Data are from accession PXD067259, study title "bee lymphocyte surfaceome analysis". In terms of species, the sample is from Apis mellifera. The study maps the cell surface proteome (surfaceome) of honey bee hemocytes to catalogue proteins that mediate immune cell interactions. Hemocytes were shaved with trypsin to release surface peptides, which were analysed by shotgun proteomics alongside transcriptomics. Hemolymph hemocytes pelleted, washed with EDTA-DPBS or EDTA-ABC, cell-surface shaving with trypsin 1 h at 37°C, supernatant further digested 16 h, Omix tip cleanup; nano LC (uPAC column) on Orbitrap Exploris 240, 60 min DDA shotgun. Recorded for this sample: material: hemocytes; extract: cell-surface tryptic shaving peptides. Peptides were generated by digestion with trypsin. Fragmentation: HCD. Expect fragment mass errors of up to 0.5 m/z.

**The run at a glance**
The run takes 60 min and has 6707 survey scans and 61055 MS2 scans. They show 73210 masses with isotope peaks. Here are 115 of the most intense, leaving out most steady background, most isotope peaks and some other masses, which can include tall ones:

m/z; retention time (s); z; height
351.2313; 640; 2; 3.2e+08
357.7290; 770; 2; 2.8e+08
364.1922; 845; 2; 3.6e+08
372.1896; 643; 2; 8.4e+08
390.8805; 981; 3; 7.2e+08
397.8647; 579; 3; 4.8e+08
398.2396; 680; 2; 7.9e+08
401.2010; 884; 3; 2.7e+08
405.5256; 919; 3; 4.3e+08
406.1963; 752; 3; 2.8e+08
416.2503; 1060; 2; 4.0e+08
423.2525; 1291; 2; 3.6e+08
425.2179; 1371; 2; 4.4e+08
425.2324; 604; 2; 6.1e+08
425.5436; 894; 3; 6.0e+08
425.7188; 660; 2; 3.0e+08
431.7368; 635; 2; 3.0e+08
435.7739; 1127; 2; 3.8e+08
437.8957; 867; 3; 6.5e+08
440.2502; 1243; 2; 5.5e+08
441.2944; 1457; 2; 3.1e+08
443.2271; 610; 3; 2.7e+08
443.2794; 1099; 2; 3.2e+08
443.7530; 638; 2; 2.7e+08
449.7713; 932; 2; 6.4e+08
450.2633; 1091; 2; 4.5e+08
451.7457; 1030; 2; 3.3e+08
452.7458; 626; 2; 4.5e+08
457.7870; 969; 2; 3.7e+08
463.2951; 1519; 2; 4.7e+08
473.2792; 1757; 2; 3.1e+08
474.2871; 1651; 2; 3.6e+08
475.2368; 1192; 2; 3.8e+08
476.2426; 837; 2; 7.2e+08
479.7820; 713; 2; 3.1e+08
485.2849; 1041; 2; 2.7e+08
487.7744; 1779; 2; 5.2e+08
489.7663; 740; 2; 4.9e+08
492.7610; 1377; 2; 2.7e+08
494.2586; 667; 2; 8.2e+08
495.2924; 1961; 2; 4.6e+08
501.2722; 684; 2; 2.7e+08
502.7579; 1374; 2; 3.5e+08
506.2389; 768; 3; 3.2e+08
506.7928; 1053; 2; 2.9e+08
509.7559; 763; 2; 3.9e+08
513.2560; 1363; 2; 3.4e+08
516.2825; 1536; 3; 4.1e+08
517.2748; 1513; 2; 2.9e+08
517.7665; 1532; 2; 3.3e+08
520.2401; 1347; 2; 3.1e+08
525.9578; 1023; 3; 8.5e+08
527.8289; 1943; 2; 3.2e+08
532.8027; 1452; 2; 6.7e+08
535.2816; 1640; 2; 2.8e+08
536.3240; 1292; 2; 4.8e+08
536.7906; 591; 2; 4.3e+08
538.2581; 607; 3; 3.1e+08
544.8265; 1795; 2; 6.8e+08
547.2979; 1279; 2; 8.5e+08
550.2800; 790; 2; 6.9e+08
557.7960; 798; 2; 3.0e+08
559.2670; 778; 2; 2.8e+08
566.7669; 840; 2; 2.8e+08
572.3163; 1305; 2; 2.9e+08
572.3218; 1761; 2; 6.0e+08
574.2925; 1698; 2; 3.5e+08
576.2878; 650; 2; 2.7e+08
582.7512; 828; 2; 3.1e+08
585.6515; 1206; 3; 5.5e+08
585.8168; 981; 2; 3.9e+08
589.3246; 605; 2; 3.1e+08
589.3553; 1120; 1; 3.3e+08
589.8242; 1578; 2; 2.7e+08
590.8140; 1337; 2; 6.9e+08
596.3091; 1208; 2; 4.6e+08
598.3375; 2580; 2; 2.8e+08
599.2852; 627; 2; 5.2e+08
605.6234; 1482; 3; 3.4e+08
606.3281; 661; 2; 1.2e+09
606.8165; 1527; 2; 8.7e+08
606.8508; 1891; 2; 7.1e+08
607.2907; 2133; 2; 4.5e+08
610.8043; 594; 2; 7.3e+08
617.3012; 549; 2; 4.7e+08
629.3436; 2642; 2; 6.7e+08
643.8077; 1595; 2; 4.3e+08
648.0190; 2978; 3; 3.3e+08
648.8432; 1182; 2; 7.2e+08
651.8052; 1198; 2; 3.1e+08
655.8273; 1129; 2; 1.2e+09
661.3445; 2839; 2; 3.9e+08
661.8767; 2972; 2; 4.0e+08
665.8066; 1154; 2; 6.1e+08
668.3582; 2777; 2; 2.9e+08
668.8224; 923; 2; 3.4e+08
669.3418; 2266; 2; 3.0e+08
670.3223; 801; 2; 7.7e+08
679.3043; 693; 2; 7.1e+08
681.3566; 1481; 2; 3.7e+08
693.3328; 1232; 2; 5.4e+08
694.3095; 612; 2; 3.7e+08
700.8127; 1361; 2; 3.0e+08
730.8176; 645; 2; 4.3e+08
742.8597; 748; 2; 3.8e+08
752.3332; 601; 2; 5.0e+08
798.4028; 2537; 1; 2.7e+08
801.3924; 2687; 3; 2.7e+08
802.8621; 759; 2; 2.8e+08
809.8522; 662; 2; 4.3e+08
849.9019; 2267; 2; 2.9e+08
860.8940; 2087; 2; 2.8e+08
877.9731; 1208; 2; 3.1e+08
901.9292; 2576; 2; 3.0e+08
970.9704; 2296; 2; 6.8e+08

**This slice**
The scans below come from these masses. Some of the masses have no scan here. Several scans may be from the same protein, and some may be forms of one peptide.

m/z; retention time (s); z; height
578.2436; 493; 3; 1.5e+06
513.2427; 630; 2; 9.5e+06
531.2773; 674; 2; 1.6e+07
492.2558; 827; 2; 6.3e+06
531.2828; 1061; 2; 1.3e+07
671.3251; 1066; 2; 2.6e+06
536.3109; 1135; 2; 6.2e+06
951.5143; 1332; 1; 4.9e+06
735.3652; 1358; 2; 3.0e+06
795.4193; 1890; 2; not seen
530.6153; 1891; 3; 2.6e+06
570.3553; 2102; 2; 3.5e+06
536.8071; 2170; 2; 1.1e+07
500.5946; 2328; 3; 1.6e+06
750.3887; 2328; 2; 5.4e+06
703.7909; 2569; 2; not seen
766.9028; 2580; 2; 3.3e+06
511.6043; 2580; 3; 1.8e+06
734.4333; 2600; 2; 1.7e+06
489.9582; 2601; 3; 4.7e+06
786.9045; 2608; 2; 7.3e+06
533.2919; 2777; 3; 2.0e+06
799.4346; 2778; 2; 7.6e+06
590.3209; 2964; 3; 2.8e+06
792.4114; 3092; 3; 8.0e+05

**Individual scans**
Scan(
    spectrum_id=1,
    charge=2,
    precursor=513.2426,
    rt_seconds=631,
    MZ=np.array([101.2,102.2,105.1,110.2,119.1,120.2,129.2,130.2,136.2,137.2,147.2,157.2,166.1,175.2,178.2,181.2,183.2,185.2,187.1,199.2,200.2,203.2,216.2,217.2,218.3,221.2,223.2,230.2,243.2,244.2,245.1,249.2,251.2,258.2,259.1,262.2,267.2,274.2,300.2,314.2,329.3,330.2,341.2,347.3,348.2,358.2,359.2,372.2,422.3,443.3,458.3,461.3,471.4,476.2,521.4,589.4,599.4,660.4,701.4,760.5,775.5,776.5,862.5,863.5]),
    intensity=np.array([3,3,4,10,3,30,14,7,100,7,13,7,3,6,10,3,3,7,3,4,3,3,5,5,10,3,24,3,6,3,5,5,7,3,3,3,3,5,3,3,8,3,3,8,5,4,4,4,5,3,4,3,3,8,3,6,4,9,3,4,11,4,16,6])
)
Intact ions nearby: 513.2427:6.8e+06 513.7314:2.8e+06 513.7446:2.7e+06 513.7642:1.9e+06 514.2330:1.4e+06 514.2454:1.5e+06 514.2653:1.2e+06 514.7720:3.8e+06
Peptide call: YSDALEEAK (99%)
Source protein: Fatty-acid amide hydrolase 2-A isoform X1 (LOC727271, A0A7M7L4K3)
Identified fragments: 129.2 (y1-18) | 147.2 (y1) | 218.3 (y2) | 223.2 (a2) | 251.2 (b2) | 329.3 (y3-18) | 347.3 (y3) | 458.3 (y4-18) | 476.2 (y4) | 589.4 (y5) | 660.4 (y6) | 775.5 (y7) | 776.5 (y7 isotope) | 862.5 (y8) | 863.5 (y8 isotope)

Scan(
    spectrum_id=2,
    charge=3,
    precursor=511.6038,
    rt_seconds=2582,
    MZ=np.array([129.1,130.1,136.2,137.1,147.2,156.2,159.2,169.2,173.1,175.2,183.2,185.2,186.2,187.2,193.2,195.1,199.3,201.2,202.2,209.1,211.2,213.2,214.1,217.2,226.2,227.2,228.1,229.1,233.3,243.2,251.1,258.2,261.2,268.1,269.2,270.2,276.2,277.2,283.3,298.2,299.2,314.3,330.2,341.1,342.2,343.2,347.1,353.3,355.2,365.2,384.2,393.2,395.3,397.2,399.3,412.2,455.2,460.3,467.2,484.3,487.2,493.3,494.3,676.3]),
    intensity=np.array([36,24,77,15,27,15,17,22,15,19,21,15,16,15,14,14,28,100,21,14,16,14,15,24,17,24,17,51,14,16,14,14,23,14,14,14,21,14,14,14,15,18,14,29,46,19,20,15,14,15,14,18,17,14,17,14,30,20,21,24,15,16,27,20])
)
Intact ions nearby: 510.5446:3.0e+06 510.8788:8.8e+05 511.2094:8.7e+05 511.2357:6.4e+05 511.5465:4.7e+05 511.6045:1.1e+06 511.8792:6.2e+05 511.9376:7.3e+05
Peptide call: NNLILMSASELAEK (99%)
Source protein: Fatty-acid amide hydrolase 2-A isoform X1 (LOC727271, A0A7M7L4K3)
Identified fragments: 129.1 (y1-18) | 147.2 (y1) | 201.2 (a2) | 229.1 (b2) | 258.2 (y2-18) | 276.2 (y2) | 314.3 (a3) | 330.2 (y3-17) | 342.2 (b3) | 455.2 (b4) | 460.3 (y4) | 676.3 (y6)

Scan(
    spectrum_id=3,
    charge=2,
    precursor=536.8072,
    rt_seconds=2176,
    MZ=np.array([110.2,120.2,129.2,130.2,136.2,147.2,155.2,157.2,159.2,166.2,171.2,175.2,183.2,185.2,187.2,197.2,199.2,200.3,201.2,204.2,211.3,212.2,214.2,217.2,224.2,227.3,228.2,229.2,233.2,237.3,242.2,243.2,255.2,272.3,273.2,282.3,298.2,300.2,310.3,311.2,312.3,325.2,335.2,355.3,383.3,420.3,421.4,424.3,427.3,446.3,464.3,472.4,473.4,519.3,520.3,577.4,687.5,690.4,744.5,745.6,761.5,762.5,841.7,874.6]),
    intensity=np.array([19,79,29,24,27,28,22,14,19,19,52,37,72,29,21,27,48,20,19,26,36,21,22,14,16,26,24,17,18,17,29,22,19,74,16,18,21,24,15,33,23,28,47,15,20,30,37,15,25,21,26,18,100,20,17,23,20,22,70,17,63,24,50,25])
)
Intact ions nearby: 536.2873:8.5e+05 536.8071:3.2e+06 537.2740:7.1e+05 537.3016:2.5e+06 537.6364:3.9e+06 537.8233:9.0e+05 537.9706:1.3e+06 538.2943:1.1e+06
Peptide call: TPIALLEMGK (99%)
Source protein: Nucleoplasmin-like protein isoform X1 (102655896, A0A7M7H195)
Identified fragments: 129.2 (y1-18) | 147.2 (y1) | 171.2 (a2) | 187.2 (y2-17) | 199.2 (b2) | 204.2 (y2) | 312.3 (b3) | 335.2 (y3) | 355.3 (a4) | 383.3 (b4) | 446.3 (y4-18) | 464.3 (y4) | 577.4 (y5) | 690.4 (y6) | 761.5 (y7) | 762.5 (y7 isotope) | 874.6 (y8)

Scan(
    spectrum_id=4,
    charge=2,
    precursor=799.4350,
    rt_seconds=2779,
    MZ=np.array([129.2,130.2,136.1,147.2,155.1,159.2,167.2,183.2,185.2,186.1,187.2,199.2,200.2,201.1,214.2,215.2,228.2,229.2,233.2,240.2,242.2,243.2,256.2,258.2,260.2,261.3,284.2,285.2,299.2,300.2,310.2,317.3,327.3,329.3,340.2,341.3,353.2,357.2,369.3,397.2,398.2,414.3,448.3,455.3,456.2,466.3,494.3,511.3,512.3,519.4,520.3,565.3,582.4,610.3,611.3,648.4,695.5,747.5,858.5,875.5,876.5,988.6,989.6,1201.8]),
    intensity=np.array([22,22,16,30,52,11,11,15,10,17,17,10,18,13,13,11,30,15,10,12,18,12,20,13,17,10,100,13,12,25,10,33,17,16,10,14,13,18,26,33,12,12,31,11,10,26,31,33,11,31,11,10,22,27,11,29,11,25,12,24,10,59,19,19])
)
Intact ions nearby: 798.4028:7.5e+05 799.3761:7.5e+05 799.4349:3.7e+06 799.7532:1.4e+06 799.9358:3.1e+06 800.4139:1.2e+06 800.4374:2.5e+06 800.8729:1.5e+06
Peptide call: PGELNVLQVEAMGLK (99%)
Source protein: Nucleoplasmin-like protein isoform X1 (102655896, A0A7M7H195)
Identified fragments: 129.2 (y1-18) | 147.2 (y1) | 155.1 (b2) | 242.2 (y2-18) | 256.2 (a3) | 260.2 (y2) | 284.2 (b3) | 299.2 (y3-18) | 300.2 (y3-17) | 317.3 (y3) | 369.3 (a4) | 397.2 (b4) | 398.2 (b4 isotope) | 448.3 (y4) | 494.3 (b5-17) | 511.3 (b5) | 512.3 (b5 isotope) | 519.4 (y5) | 520.3 (y5 isotope) | 582.4 (a6) | 610.3 (b6) | 611.3 (b6 isotope) | 648.4 (y6) | 695.5 (a7) | 747.5 (y7) | 858.5 (y8-17) | 875.5 (y8) | 876.5 (y8 isotope) | 988.6 (y9) | 989.6 (y9 isotope) | 1201.8 (y11)

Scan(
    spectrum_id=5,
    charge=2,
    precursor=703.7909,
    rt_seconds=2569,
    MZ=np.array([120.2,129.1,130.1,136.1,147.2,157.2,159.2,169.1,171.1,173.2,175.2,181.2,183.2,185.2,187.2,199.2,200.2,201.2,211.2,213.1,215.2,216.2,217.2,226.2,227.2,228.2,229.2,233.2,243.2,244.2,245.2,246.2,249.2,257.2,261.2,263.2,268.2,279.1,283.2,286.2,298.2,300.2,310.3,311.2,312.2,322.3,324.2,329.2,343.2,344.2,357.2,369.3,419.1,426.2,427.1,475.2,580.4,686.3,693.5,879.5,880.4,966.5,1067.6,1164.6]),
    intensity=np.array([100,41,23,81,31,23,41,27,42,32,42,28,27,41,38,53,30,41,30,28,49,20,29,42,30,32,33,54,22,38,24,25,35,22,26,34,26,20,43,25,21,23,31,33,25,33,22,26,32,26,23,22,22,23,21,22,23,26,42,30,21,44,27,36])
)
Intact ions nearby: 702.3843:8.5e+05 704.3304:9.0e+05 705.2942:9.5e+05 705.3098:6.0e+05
Peptide call: not identified

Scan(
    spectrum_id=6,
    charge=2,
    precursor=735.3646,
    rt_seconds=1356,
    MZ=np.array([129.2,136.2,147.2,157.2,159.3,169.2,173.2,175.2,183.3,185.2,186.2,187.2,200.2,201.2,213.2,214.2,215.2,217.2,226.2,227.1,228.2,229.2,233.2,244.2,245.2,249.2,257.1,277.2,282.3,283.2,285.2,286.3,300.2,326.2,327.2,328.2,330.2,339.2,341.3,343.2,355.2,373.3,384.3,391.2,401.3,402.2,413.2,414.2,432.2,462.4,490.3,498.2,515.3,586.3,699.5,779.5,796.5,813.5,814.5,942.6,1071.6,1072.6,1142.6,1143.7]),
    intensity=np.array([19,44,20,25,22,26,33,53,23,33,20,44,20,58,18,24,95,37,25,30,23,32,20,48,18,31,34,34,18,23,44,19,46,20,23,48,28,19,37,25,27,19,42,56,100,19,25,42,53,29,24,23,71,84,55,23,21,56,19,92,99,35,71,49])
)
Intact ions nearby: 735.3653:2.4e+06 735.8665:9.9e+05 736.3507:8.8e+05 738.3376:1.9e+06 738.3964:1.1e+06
Peptide call: VDLAEENLANPER (99%)
Source protein: Dynamin-like GTPase OPA1, mitochondrial (413438, A0A7M7IH74)
Identified fragments: 157.2 (y1-18) | 175.2 (y1) | 187.2 (a2) | 215.2 (b2) | 300.2 (a3) | 328.2 (b3) | 401.3 (y3) | 402.2 (y3 isotope) | 498.2 (y4-17) | 515.3 (y4) | 586.3 (y5) | 699.5 (y6) | 796.5 (y7-17) | 813.5 (y7) | 814.5 (y7 isotope) | 942.6 (y8) | 1071.6 (y9) | 1072.6 (y9 isotope) | 1142.6 (y10) | 1143.7 (y10 isotope)

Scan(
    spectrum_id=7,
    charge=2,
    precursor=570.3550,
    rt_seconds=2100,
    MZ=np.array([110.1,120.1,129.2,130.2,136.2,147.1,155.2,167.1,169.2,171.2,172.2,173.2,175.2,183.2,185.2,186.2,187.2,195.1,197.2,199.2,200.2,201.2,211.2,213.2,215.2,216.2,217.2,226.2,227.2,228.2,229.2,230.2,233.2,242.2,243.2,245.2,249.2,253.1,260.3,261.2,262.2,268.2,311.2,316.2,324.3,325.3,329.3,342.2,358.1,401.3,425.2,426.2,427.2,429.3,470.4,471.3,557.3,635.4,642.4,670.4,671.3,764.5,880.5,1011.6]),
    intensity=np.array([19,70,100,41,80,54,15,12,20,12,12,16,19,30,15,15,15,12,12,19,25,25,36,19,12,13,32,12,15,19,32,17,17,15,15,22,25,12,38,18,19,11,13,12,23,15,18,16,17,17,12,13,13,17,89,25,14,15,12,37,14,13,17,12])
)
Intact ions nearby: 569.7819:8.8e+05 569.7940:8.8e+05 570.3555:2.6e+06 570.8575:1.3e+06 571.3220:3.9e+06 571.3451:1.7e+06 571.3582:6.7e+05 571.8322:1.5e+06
Peptide call: KAEDLIPLLK (99%)
Source protein: Fatty-acid amide hydrolase 2-A isoform X1 (LOC727271, A0A7M7L4K3)
Identified fragments: 129.2 (y1-18) | 147.1 (y1) | 183.2 (b2-17) | 200.2 (b2) | 242.2 (y2-18) | 243.2 (y2-17) | 260.3 (y2) | 311.2 (b3-18) | 329.3 (b3) | 426.2 (b4-18) | 427.2 (b4-17) | 470.4 (y4) | 471.3 (y4 isotope) | 557.3 (b5) | 670.4 (b6) | 671.3 (b6 isotope) | 880.5 (b8) | 1011.6 (y9)

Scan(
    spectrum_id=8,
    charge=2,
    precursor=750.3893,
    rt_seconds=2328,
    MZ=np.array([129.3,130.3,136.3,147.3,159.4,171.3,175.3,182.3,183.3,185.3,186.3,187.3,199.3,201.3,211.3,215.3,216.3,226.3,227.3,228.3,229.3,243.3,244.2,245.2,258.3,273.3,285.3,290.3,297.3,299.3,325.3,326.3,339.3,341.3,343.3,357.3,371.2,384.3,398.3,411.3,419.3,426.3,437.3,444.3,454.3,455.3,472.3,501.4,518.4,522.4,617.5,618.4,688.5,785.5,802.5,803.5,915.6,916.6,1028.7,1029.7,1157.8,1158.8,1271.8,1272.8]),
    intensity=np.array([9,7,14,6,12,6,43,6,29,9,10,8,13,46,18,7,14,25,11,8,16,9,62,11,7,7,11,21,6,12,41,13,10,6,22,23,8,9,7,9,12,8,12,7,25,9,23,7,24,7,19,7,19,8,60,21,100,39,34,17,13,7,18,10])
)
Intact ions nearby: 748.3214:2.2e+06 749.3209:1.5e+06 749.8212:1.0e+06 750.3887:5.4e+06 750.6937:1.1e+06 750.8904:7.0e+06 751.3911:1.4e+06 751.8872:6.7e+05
Peptide call: EVNEIINAVVEDR (99%)
Source protein: Fatty-acid amide hydrolase 2-A isoform X1 (LOC727271, A0A7M7L4K3)
Identified fragments: 175.3 (y1) | 201.3 (a2) | 211.3 (b2-18) | 229.3 (b2) | 273.3 (y2-17) | 290.3 (y2) | 325.3 (b3-18) | 343.3 (b3) | 419.3 (y3) | 444.3 (a4) | 454.3 (b4-18) | 472.3 (b4) | 501.4 (y4-17) | 518.4 (y4) | 617.5 (y5) | 618.4 (y5 isotope) | 688.5 (y6) | 785.5 (y7-17) | 802.5 (y7) | 803.5 (y7 isotope) | 915.6 (y8) | 916.6 (y8 isotope) | 1028.7 (y9) | 1029.7 (y9 isotope) | 1157.8 (y10) | 1158.8 (y10 isotope) | 1271.8 (y11) | 1272.8 (y11 isotope)

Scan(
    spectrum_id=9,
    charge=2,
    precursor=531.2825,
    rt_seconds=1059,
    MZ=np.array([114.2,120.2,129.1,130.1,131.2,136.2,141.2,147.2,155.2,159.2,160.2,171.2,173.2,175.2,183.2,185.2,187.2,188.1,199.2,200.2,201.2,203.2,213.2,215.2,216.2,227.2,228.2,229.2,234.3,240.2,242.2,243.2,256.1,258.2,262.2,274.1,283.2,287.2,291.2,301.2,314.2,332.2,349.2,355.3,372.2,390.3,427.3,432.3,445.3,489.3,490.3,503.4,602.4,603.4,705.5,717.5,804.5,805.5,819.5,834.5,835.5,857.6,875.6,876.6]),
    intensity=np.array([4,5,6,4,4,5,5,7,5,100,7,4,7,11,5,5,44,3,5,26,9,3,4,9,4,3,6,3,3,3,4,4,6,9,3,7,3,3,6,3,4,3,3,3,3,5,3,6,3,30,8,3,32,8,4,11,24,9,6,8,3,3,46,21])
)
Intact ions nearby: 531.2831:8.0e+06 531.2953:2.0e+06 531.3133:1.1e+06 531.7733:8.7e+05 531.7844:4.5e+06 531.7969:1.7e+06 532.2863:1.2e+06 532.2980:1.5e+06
Peptide call: SVASDIGGSIR (99%)
Source protein: Fatty-acid amide hydrolase 2-A isoform X1 (LOC727271, A0A7M7L4K3)
Identified fragments: 159.2 (a2) | 175.2 (y1) | 187.2 (b2) | 240.2 (b3-18) | 258.2 (b3) | 432.3 (y4) | 489.3 (y5) | 490.3 (y5 isotope) | 602.4 (y6) | 603.4 (y6 isotope) | 717.5 (y7) | 804.5 (y8) | 805.5 (y8 isotope) | 857.6 (y9-18) | 875.6 (y9) | 876.6 (y9 isotope)

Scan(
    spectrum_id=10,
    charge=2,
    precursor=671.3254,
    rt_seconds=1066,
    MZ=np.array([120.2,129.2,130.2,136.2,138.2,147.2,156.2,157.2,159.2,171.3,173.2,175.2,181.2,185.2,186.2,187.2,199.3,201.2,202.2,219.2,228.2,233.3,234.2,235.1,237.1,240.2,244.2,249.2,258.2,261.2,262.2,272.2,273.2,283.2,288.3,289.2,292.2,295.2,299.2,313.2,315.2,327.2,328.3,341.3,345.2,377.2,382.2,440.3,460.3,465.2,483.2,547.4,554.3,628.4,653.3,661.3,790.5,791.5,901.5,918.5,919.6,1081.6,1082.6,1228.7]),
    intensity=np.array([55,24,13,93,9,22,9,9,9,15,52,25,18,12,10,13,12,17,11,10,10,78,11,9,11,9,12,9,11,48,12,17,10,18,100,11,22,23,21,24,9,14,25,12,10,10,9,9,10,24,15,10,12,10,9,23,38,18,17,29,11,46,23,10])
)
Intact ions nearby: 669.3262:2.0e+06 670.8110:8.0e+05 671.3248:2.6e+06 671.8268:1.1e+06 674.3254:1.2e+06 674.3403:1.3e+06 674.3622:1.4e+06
Peptide call: IFYQENSGDIR (99%)
Source protein: Fatty-acid amide hydrolase 2-A isoform X1 (LOC727271, A0A7M7L4K3)
Identified fragments: 120.2 (F immonium) | 136.2 (Y immonium) | 175.2 (y1) | 233.3 (a2) | 261.2 (b2) | 288.3 (y2) | 460.3 (y4) | 547.4 (y5) | 661.3 (y6) | 790.5 (y7) | 791.5 (y7 isotope) | 901.5 (y8-17) | 918.5 (y8) | 919.6 (y8 isotope) | 1081.6 (y9) | 1082.6 (y9 isotope) | 1228.7 (y10)

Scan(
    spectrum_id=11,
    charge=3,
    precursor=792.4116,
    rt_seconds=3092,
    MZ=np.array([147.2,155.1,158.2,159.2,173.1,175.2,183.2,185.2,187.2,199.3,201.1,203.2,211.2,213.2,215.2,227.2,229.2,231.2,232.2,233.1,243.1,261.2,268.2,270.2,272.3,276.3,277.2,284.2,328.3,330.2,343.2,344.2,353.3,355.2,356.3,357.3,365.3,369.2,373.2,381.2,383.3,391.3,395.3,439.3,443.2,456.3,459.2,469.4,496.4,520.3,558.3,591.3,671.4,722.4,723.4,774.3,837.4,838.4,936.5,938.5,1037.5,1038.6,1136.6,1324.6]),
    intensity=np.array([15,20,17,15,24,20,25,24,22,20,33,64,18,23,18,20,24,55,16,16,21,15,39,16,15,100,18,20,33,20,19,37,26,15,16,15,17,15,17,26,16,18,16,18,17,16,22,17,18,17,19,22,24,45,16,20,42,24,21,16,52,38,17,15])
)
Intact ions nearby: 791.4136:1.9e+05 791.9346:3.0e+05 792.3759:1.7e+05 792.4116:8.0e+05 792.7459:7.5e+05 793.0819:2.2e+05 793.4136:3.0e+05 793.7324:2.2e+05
Peptide call: MVLVDLPGIISTVTVDMAEDTR (99%)
Source protein: Dynamin-like GTPase OPA1, mitochondrial (413438, A0A7M7IH74)
Identified fragments: 175.2 (y1) | 203.2 (a2) | 213.2 (b2-18) | 231.2 (b2) | 276.3 (y2) | 344.2 (b3) | 373.2 (y3-18) | 391.3 (y3) | 443.2 (b4) | 520.3 (y4) | 558.3 (b5) | 591.3 (y5) | 671.4 (b6) | 722.4 (y6) | 723.4 (y6 isotope) | 837.4 (y7) | 838.4 (y7 isotope) | 936.5 (y8) | 938.5 (b9) | 1037.5 (y9) | 1038.6 (y9 isotope) | 1136.6 (y10) | 1324.6 (y12)

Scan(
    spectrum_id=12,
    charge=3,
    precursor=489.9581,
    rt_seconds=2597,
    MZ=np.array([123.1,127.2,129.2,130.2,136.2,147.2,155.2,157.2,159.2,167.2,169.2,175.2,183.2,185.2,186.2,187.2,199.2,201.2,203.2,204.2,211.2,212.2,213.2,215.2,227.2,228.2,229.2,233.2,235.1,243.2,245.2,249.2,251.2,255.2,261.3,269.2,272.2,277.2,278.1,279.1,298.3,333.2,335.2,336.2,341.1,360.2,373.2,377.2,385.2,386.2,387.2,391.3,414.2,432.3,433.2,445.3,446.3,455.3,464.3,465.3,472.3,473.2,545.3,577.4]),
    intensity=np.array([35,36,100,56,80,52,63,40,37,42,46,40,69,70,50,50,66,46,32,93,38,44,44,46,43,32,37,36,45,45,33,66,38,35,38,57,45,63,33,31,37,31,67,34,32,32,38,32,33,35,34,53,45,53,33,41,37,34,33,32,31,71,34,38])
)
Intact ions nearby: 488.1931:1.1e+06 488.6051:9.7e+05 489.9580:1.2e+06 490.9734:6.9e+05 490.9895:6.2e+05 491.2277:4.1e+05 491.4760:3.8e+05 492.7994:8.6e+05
Relative to scan 3, the neutral mass is about 395.25 Da heavier. Recurring here: that scan's y1, y2, y3, y4 and y5.
Peptide call: GPIKTPIALLEMGK (99%)
Source protein: Nucleoplasmin-like protein isoform X1 (102655896, A0A7M7H195)
Identified fragments: 127.2 (a2) | 147.2 (y1) | 155.2 (b2) | 204.2 (y2) | 335.2 (y3) | 464.3 (y4) | 577.4 (y5)

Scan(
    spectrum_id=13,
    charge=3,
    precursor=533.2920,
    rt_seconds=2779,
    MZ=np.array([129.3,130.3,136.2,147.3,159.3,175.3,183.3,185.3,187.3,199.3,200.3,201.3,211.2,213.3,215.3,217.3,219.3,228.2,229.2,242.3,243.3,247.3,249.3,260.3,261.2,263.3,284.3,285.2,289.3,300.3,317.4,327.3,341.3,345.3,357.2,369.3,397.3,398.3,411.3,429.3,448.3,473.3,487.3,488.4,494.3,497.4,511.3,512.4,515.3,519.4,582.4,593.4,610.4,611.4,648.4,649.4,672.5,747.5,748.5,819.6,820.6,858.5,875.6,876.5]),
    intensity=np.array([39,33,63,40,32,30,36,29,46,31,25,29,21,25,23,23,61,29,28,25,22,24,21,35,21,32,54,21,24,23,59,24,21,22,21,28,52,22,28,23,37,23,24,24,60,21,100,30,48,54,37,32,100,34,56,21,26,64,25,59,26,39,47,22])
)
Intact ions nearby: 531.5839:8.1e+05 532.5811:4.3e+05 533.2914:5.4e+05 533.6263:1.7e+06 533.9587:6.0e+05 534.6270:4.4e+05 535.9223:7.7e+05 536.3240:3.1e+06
Same neutral mass as scan 4, in a different charge state and at about the same time. Shared peaks include that scan's y1, y2, y3, y4, y5, y6, y7 and y8.
Peptide call: PGELNVLQVEAMGLK (99%)
Source protein: Nucleoplasmin-like protein isoform X1 (102655896, A0A7M7H195)
Identified fragments: 147.3 (y1) | 242.3 (y2-18) | 260.3 (y2) | 284.3 (b3) | 300.3 (y3-17) | 317.4 (y3) | 397.3 (b4) | 429.3 (y8-18(2+)) | 448.3 (y4) | 511.3 (b5) | 512.4 (b5 isotope) | 519.4 (y5) | 610.4 (b6) | 611.4 (b6 isotope) | 648.4 (y6) | 649.4 (y6 isotope) | 747.5 (y7) | 748.5 (y7 isotope) | 875.6 (y8) | 876.5 (y8 isotope)

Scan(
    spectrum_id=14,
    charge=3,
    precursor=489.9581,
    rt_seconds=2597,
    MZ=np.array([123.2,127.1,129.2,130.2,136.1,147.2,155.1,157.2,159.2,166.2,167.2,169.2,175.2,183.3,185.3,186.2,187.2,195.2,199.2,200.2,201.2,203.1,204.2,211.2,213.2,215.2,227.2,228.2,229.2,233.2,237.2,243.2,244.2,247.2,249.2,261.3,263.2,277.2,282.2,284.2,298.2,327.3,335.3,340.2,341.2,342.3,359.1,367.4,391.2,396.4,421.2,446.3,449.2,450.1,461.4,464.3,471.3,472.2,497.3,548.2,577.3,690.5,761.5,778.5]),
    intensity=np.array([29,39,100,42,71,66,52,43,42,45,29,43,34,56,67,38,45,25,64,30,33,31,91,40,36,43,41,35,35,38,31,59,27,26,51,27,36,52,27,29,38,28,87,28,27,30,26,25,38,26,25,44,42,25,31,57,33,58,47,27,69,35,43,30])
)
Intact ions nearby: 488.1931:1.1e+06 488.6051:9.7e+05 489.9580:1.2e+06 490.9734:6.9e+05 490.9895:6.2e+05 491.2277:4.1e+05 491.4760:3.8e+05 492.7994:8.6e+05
The same precursor as scan 12 and at about the same time. Shared peaks include that scan's b2, y1, y2, y3, y4 and y5.
Peptide call: GPIKTPIALLEMGK (99%)
Source protein: Nucleoplasmin-like protein isoform X1 (102655896, A0A7M7H195)
Identified fragments: 127.1 (a2) | 147.2 (y1) | 155.1 (b2) | 204.2 (y2) | 249.2 (b5(2+)) | 335.3 (y3) | 396.4 (b4) | 446.3 (b9(2+)) | 464.3 (y4) | 497.3 (b5) | 577.3 (y5) | 690.5 (y6) | 761.5 (y7) | 778.5 (b8)

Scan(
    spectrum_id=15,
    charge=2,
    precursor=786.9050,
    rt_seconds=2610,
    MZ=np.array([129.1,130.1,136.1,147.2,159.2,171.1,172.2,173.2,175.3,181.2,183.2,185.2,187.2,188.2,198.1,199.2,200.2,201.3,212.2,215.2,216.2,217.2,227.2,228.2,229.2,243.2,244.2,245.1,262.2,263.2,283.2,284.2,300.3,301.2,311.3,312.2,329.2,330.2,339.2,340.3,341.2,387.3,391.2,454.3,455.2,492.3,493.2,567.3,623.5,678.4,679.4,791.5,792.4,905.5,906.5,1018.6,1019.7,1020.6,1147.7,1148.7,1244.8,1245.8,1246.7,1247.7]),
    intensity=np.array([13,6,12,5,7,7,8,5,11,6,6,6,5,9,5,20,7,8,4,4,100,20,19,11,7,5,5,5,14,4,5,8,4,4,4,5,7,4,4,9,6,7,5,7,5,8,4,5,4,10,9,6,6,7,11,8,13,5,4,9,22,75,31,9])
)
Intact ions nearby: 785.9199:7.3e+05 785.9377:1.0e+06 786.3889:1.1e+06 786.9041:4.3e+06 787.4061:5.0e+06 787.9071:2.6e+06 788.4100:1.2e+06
Peptide call: TNIPELNLWTESR (99%)
Source protein: Fatty-acid amide hydrolase 2-A isoform X1 (LOC727271, A0A7M7L4K3)
Identified fragments: 159.2 (W immonium) | 175.3 (y1) | 188.2 (a2) | 198.1 (b2-18) | 199.2 (b2-17) | 216.2 (b2) | 262.2 (y2) | 311.3 (b3-18) | 312.2 (b3-17) | 329.2 (b3) | 391.2 (y3) | 492.3 (y4) | 678.4 (y5) | 791.5 (y6) | 905.5 (y7) | 1018.6 (y8) | 1147.7 (y9) | 1244.8 (y10)

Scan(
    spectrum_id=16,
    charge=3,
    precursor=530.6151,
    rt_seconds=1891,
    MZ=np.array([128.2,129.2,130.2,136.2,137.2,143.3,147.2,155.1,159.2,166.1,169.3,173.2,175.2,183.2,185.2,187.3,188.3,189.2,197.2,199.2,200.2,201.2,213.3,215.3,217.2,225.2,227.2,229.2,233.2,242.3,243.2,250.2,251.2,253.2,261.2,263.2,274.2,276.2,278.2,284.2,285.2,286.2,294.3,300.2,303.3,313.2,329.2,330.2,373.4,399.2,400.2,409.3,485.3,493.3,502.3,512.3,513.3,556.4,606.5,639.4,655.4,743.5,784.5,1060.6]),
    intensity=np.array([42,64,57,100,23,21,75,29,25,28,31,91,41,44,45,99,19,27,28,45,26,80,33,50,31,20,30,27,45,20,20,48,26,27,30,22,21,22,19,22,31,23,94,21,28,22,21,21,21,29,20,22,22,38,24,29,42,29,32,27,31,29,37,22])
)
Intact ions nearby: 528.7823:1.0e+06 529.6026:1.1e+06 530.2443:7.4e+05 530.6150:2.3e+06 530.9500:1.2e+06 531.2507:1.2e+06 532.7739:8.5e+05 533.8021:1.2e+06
Peptide call: VTLSEGPYHIAQFK (99%)
Source protein: Dynamin-like GTPase OPA1, mitochondrial (413438, A0A7M7IH74)
Identified fragments: 129.2 (y1-18) | 136.2 (Y immonium) | 147.2 (y1) | 173.2 (a2) | 183.2 (b2-18) | 201.2 (b2) | 276.2 (y2-18) | 294.3 (y2) | 493.3 (y4) | 502.3 (y8(2+) or a5) | 512.3 (b5-18) | 606.5 (y5) | 743.5 (y6) | 1060.6 (y9)

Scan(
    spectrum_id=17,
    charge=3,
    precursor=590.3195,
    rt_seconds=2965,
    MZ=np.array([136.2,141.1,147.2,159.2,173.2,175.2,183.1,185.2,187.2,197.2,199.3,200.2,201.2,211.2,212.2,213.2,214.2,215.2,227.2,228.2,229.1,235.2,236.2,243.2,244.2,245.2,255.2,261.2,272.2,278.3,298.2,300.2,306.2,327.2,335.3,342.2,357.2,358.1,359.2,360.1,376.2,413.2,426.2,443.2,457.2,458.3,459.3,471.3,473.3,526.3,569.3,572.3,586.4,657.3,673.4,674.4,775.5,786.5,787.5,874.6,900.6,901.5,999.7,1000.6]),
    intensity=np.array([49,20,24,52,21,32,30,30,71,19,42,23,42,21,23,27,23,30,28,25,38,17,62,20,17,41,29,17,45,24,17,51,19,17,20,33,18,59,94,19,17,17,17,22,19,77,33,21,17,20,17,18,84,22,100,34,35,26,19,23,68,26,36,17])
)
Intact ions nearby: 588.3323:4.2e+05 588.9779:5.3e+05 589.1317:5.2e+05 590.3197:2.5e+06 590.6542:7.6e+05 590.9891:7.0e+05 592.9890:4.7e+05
Peptide call: GEILDEIVNLSQVSPR (99%)
Source protein: Dynamin-like GTPase OPA1, mitochondrial (413438, A0A7M7IH74)
Identified fragments: 159.2 (a2) | 175.2 (y1) | 187.2 (b2) | 255.2 (y2-17) | 272.2 (y2) | 300.2 (b3) | 359.2 (y3) | 360.1 (y3 isotope) | 413.2 (b4) | 458.3 (y4) | 586.4 (y5) | 657.3 (b6) | 673.4 (y6) | 674.4 (y6 isotope) | 786.5 (y7) | 900.6 (y8) | 901.5 (y8 isotope) | 999.7 (y9) | 1000.6 (y9 isotope)

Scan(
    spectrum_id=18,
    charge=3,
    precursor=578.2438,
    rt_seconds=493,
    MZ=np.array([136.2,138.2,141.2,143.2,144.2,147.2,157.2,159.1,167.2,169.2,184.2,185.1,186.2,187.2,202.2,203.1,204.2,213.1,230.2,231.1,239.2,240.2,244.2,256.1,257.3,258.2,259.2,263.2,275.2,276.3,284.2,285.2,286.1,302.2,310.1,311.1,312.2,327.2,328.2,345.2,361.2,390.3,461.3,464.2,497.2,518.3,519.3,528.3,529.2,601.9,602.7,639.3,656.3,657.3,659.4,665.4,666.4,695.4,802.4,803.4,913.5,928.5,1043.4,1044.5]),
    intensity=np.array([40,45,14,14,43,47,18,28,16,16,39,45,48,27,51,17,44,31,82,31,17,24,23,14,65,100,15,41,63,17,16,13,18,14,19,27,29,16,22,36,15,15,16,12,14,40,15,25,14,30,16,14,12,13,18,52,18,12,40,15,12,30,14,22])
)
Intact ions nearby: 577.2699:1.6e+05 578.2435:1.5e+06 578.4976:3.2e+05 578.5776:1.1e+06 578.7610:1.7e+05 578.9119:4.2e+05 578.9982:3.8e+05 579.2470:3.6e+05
Peptide call: NDDADGTNQHFGADQK (99%)
Source protein: Nucleoplasmin-like protein isoform X1 (102655896, A0A7M7H195)
Identified fragments: 138.2 (y2(2+)) | 147.2 (y1) | 202.2 (a2) | 213.1 (b2-17) | 230.2 (b2) | 257.3 (y2-18) | 258.2 (y2-17) | 275.2 (y2) | 327.2 (b3-18) | 345.2 (b3) | 390.3 (y3) | 461.3 (y4) | 518.3 (y5) | 519.3 (y5 isotope) | 601.9 (y11(2+)) | 659.4 (y12(2+)) | 665.4 (y6) | 666.4 (y6 isotope) | 802.4 (y7) | 1044.5 (y9)

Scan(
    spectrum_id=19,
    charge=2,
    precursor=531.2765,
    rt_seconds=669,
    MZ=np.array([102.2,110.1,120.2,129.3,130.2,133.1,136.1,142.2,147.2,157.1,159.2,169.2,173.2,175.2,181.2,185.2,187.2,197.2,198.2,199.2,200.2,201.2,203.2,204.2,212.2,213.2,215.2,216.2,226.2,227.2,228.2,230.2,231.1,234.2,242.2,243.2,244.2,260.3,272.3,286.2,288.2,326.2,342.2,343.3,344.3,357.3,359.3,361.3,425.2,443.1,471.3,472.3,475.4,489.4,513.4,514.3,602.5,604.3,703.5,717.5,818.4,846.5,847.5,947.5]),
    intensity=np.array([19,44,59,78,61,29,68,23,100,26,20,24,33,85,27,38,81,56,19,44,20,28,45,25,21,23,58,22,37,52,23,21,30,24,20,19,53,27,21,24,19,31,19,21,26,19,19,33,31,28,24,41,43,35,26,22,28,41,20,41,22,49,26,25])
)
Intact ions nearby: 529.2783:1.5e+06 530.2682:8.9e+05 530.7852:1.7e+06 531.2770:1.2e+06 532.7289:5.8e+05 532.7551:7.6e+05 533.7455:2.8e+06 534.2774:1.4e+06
Peptide call: QDDTIQTIK (99%)
Source protein: Dynamin-like GTPase OPA1, mitochondrial (413438, A0A7M7IH74)
Identified fragments: 129.3 (y1-18) | 147.2 (y1) | 226.2 (b2-18) | 227.2 (b2-17) | 242.2 (y2-18) | 244.2 (b2) | 260.3 (y2) | 342.2 (b3-17) | 343.3 (y3-18 or y6-18(2+)) | 344.3 (y3-17) | 359.3 (b3) | 361.3 (y3) | 443.1 (b4-17) | 471.3 (y4-18) | 489.4 (y4) | 602.5 (y5) | 703.5 (y6) | 818.4 (y7)

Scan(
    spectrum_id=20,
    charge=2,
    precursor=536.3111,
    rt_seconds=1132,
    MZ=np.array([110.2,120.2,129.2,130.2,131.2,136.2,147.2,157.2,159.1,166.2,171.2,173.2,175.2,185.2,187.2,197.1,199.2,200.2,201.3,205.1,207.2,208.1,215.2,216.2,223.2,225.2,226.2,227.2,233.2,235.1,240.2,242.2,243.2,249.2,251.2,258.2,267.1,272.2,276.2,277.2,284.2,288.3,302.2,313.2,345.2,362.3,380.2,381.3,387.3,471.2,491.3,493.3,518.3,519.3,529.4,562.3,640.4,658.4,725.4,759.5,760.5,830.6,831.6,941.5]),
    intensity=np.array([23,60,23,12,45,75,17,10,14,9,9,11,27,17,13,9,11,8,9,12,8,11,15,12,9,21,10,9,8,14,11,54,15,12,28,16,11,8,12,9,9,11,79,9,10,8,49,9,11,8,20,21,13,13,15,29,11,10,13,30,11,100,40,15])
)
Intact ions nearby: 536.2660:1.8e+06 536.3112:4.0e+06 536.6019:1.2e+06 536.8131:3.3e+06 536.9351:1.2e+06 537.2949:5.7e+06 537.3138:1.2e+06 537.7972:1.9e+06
Peptide call: LQATEQILR (99%)
Source protein: Dynamin-like GTPase OPA1, mitochondrial (413438, A0A7M7IH74)
Identified fragments: 157.2 (y1-18) | 175.2 (y1) | 225.2 (b2-17) | 242.2 (b2) | 288.3 (y2) | 313.2 (b3) | 380.2 (y6(2+)) | 529.4 (y4) | 640.4 (y5-18) | 658.4 (y5) | 759.5 (y6) | 760.5 (y6 isotope) | 830.6 (y7) | 831.6 (y7 isotope) | 941.5 (y8-17)

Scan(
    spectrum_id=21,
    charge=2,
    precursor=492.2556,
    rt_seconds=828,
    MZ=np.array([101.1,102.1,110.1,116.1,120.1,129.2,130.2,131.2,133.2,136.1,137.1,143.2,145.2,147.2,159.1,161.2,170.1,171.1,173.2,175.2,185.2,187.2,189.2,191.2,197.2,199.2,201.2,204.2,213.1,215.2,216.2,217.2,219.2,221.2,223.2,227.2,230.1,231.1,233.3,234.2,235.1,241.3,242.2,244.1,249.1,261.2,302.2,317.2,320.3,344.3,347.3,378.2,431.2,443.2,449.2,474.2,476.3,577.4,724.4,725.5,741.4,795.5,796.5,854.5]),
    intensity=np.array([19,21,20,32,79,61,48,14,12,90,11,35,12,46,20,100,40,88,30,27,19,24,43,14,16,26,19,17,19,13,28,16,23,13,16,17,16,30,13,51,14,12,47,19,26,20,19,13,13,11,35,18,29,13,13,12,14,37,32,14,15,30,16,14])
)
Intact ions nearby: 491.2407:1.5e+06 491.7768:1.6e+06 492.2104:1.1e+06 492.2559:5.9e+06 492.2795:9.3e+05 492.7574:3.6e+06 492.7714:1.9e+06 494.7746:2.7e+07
Peptide call: TSAFTEISK (99%)
Source protein: Fatty-acid amide hydrolase 2-A isoform X1 (LOC727271, A0A7M7L4K3)
Identified fragments: 120.1 (F immonium) | 129.2 (y1-18) | 147.2 (y1) | 161.2 (a2) | 171.1 (b2-18) | 189.2 (b2) | 216.2 (y2-18) | 234.2 (y2) | 242.2 (b3-18) | 347.3 (y3) | 476.3 (y4) | 577.4 (y5) | 724.4 (y6) | 725.5 (y6 isotope) | 795.5 (y7) | 796.5 (y7 isotope)

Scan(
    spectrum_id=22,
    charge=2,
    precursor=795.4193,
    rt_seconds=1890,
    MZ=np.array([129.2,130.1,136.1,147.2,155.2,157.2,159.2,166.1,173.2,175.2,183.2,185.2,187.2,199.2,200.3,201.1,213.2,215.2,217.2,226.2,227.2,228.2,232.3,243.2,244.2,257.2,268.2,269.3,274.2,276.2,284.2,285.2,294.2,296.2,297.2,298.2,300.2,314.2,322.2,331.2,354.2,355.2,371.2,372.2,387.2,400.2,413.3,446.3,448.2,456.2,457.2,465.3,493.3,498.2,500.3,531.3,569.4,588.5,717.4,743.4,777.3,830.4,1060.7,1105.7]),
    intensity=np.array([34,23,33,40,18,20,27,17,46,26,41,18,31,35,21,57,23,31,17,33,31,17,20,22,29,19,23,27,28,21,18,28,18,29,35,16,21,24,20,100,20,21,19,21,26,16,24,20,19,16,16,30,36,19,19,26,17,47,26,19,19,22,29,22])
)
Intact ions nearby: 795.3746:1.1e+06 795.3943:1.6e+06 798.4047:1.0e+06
Same neutral mass as scan 16, at another charge and at about the same time. Recurring here: scan 16's b2, y1, y2, y4, y6 and y9.
Peptide call: VTLSEGPYHIAQFK (99%)
Source protein: Dynamin-like GTPase OPA1, mitochondrial (413438, A0A7M7IH74)
Identified fragments: 129.2 (y1-18) | 136.1 (Y immonium) | 147.2 (y1) | 173.2 (a2) | 183.2 (b2-18) | 201.1 (b2) | 276.2 (y2-18) | 294.2 (y2) | 296.2 (b3-18) | 314.2 (b3) | 493.3 (y4) | 569.4 (b6-18) | 588.5 (y5-18) | 743.4 (y6) | 1060.7 (y9)

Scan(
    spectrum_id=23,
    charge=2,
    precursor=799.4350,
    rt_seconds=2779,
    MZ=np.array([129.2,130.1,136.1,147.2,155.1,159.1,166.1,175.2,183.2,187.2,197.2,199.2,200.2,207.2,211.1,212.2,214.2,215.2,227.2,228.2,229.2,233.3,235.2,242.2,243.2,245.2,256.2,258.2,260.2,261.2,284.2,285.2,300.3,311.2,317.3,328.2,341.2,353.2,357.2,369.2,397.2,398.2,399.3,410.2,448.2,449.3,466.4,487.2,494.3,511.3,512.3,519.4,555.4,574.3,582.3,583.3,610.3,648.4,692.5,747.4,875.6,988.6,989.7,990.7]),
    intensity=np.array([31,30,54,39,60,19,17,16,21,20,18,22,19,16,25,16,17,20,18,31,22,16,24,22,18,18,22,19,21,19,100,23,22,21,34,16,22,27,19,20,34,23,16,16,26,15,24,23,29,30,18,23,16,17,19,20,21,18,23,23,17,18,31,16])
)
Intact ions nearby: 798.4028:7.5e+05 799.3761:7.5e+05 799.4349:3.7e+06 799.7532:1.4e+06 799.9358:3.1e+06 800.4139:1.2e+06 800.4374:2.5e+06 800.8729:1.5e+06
The same precursor as scan 4 and at about the same time. Shared peaks include that scan's y2, y3, y4, y5, y6, y7, y8 and y9.
Peptide call: PGELNVLQVEAMGLK (99%)
Source protein: Nucleoplasmin-like protein isoform X1 (102655896, A0A7M7H195)
Identified fragments: 129.2 (y1-18) | 147.2 (y1) | 155.1 (b2) | 242.2 (y2-18) | 256.2 (a3) | 260.2 (y2) | 284.2 (b3) | 300.3 (y3-17) | 317.3 (y3) | 369.2 (a4) | 397.2 (b4) | 448.2 (y4) | 494.3 (b5-17) | 511.3 (b5) | 519.4 (y5) | 582.3 (a6) | 610.3 (b6) | 648.4 (y6) | 747.4 (y7) | 875.6 (y8) | 988.6 (y9)

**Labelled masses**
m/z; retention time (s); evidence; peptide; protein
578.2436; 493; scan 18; NDDADGTNQHFGADQK; Nucleoplasmin-like protein isoform X1 (A0A7M7H195)
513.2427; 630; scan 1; YSDALEEAK; Fatty-acid amide hydrolase 2-A isoform X1 (A0A7M7L4K3)
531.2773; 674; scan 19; QDDTIQTIK; Dynamin-like GTPase OPA1, mitochondrial (A0A7M7IH74)
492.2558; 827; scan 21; TSAFTEISK; Fatty-acid amide hydrolase 2-A isoform X1 (A0A7M7L4K3)
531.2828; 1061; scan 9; SVASDIGGSIR; Fatty-acid amide hydrolase 2-A isoform X1 (A0A7M7L4K3)
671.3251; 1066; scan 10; IFYQENSGDIR; Fatty-acid amide hydrolase 2-A isoform X1 (A0A7M7L4K3)
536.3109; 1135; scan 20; LQATEQILR; Dynamin-like GTPase OPA1, mitochondrial (A0A7M7IH74)
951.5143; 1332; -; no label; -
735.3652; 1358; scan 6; VDLAEENLANPER; Dynamin-like GTPase OPA1, mitochondrial (A0A7M7IH74)
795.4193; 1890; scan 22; VTLSEGPYHIAQFK; Dynamin-like GTPase OPA1, mitochondrial (A0A7M7IH74)
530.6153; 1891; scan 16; VTLSEGPYHIAQFK; Dynamin-like GTPase OPA1, mitochondrial (A0A7M7IH74)
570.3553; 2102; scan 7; KAEDLIPLLK; Fatty-acid amide hydrolase 2-A isoform X1 (A0A7M7L4K3)
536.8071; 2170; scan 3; TPIALLEMGK; Nucleoplasmin-like protein isoform X1 (A0A7M7H195)
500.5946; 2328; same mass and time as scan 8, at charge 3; EVNEIINAVVEDR; Fatty-acid amide hydrolase 2-A isoform X1 (A0A7M7L4K3)
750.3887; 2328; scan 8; EVNEIINAVVEDR; Fatty-acid amide hydrolase 2-A isoform X1 (A0A7M7L4K3)
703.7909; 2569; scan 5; no label; -
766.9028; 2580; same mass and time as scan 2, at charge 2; NNLILMSASELAEK; Fatty-acid amide hydrolase 2-A isoform X1 (A0A7M7L4K3)
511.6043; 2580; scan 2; NNLILMSASELAEK; Fatty-acid amide hydrolase 2-A isoform X1 (A0A7M7L4K3)
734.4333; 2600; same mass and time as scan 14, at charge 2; GPIKTPIALLEMGK; Nucleoplasmin-like protein isoform X1 (A0A7M7H195)
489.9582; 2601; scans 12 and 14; GPIKTPIALLEMGK; Nucleoplasmin-like protein isoform X1 (A0A7M7H195)
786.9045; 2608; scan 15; TNIPELNLWTESR; Fatty-acid amide hydrolase 2-A isoform X1 (A0A7M7L4K3)
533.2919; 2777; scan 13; PGELNVLQVEAMGLK; Nucleoplasmin-like protein isoform X1 (A0A7M7H195)
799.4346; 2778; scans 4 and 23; PGELNVLQVEAMGLK; Nucleoplasmin-like protein isoform X1 (A0A7M7H195)
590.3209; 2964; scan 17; GEILDEIVNLSQVSPR; Dynamin-like GTPase OPA1, mitochondrial (A0A7M7IH74)
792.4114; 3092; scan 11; MVLVDLPGIISTVTVDMAEDTR; Dynamin-like GTPase OPA1, mitochondrial (A0A7M7IH74)

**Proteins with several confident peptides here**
- Scans 1, 2, 7, 8, 9, 10, 15 and 21: 8 peptides of Fatty-acid amide hydrolase 2-A isoform X1 (LOC727271, A0A7M7L4K3). These scans cover residues 72-85, 106-127, 199-211, 247-257, 300-309, 332-342 and 405-413 of its 545 residues.
- Scans 3, 4, 12, 13, 14, 18 and 23: 4 peptides of Nucleoplasmin-like protein isoform X1 (102655896, A0A7M7H195). These scans cover residues 26-41 and 55-83 of its 178 residues.
- Scans 6, 11, 16, 17, 19, 20 and 22: 6 peptides of Dynamin-like GTPase OPA1, mitochondrial (413438, A0A7M7IH74). These scans cover residues 345-358, 410-431, 485-497, 524-532, 615-630 and 773-781 of its 976 residues.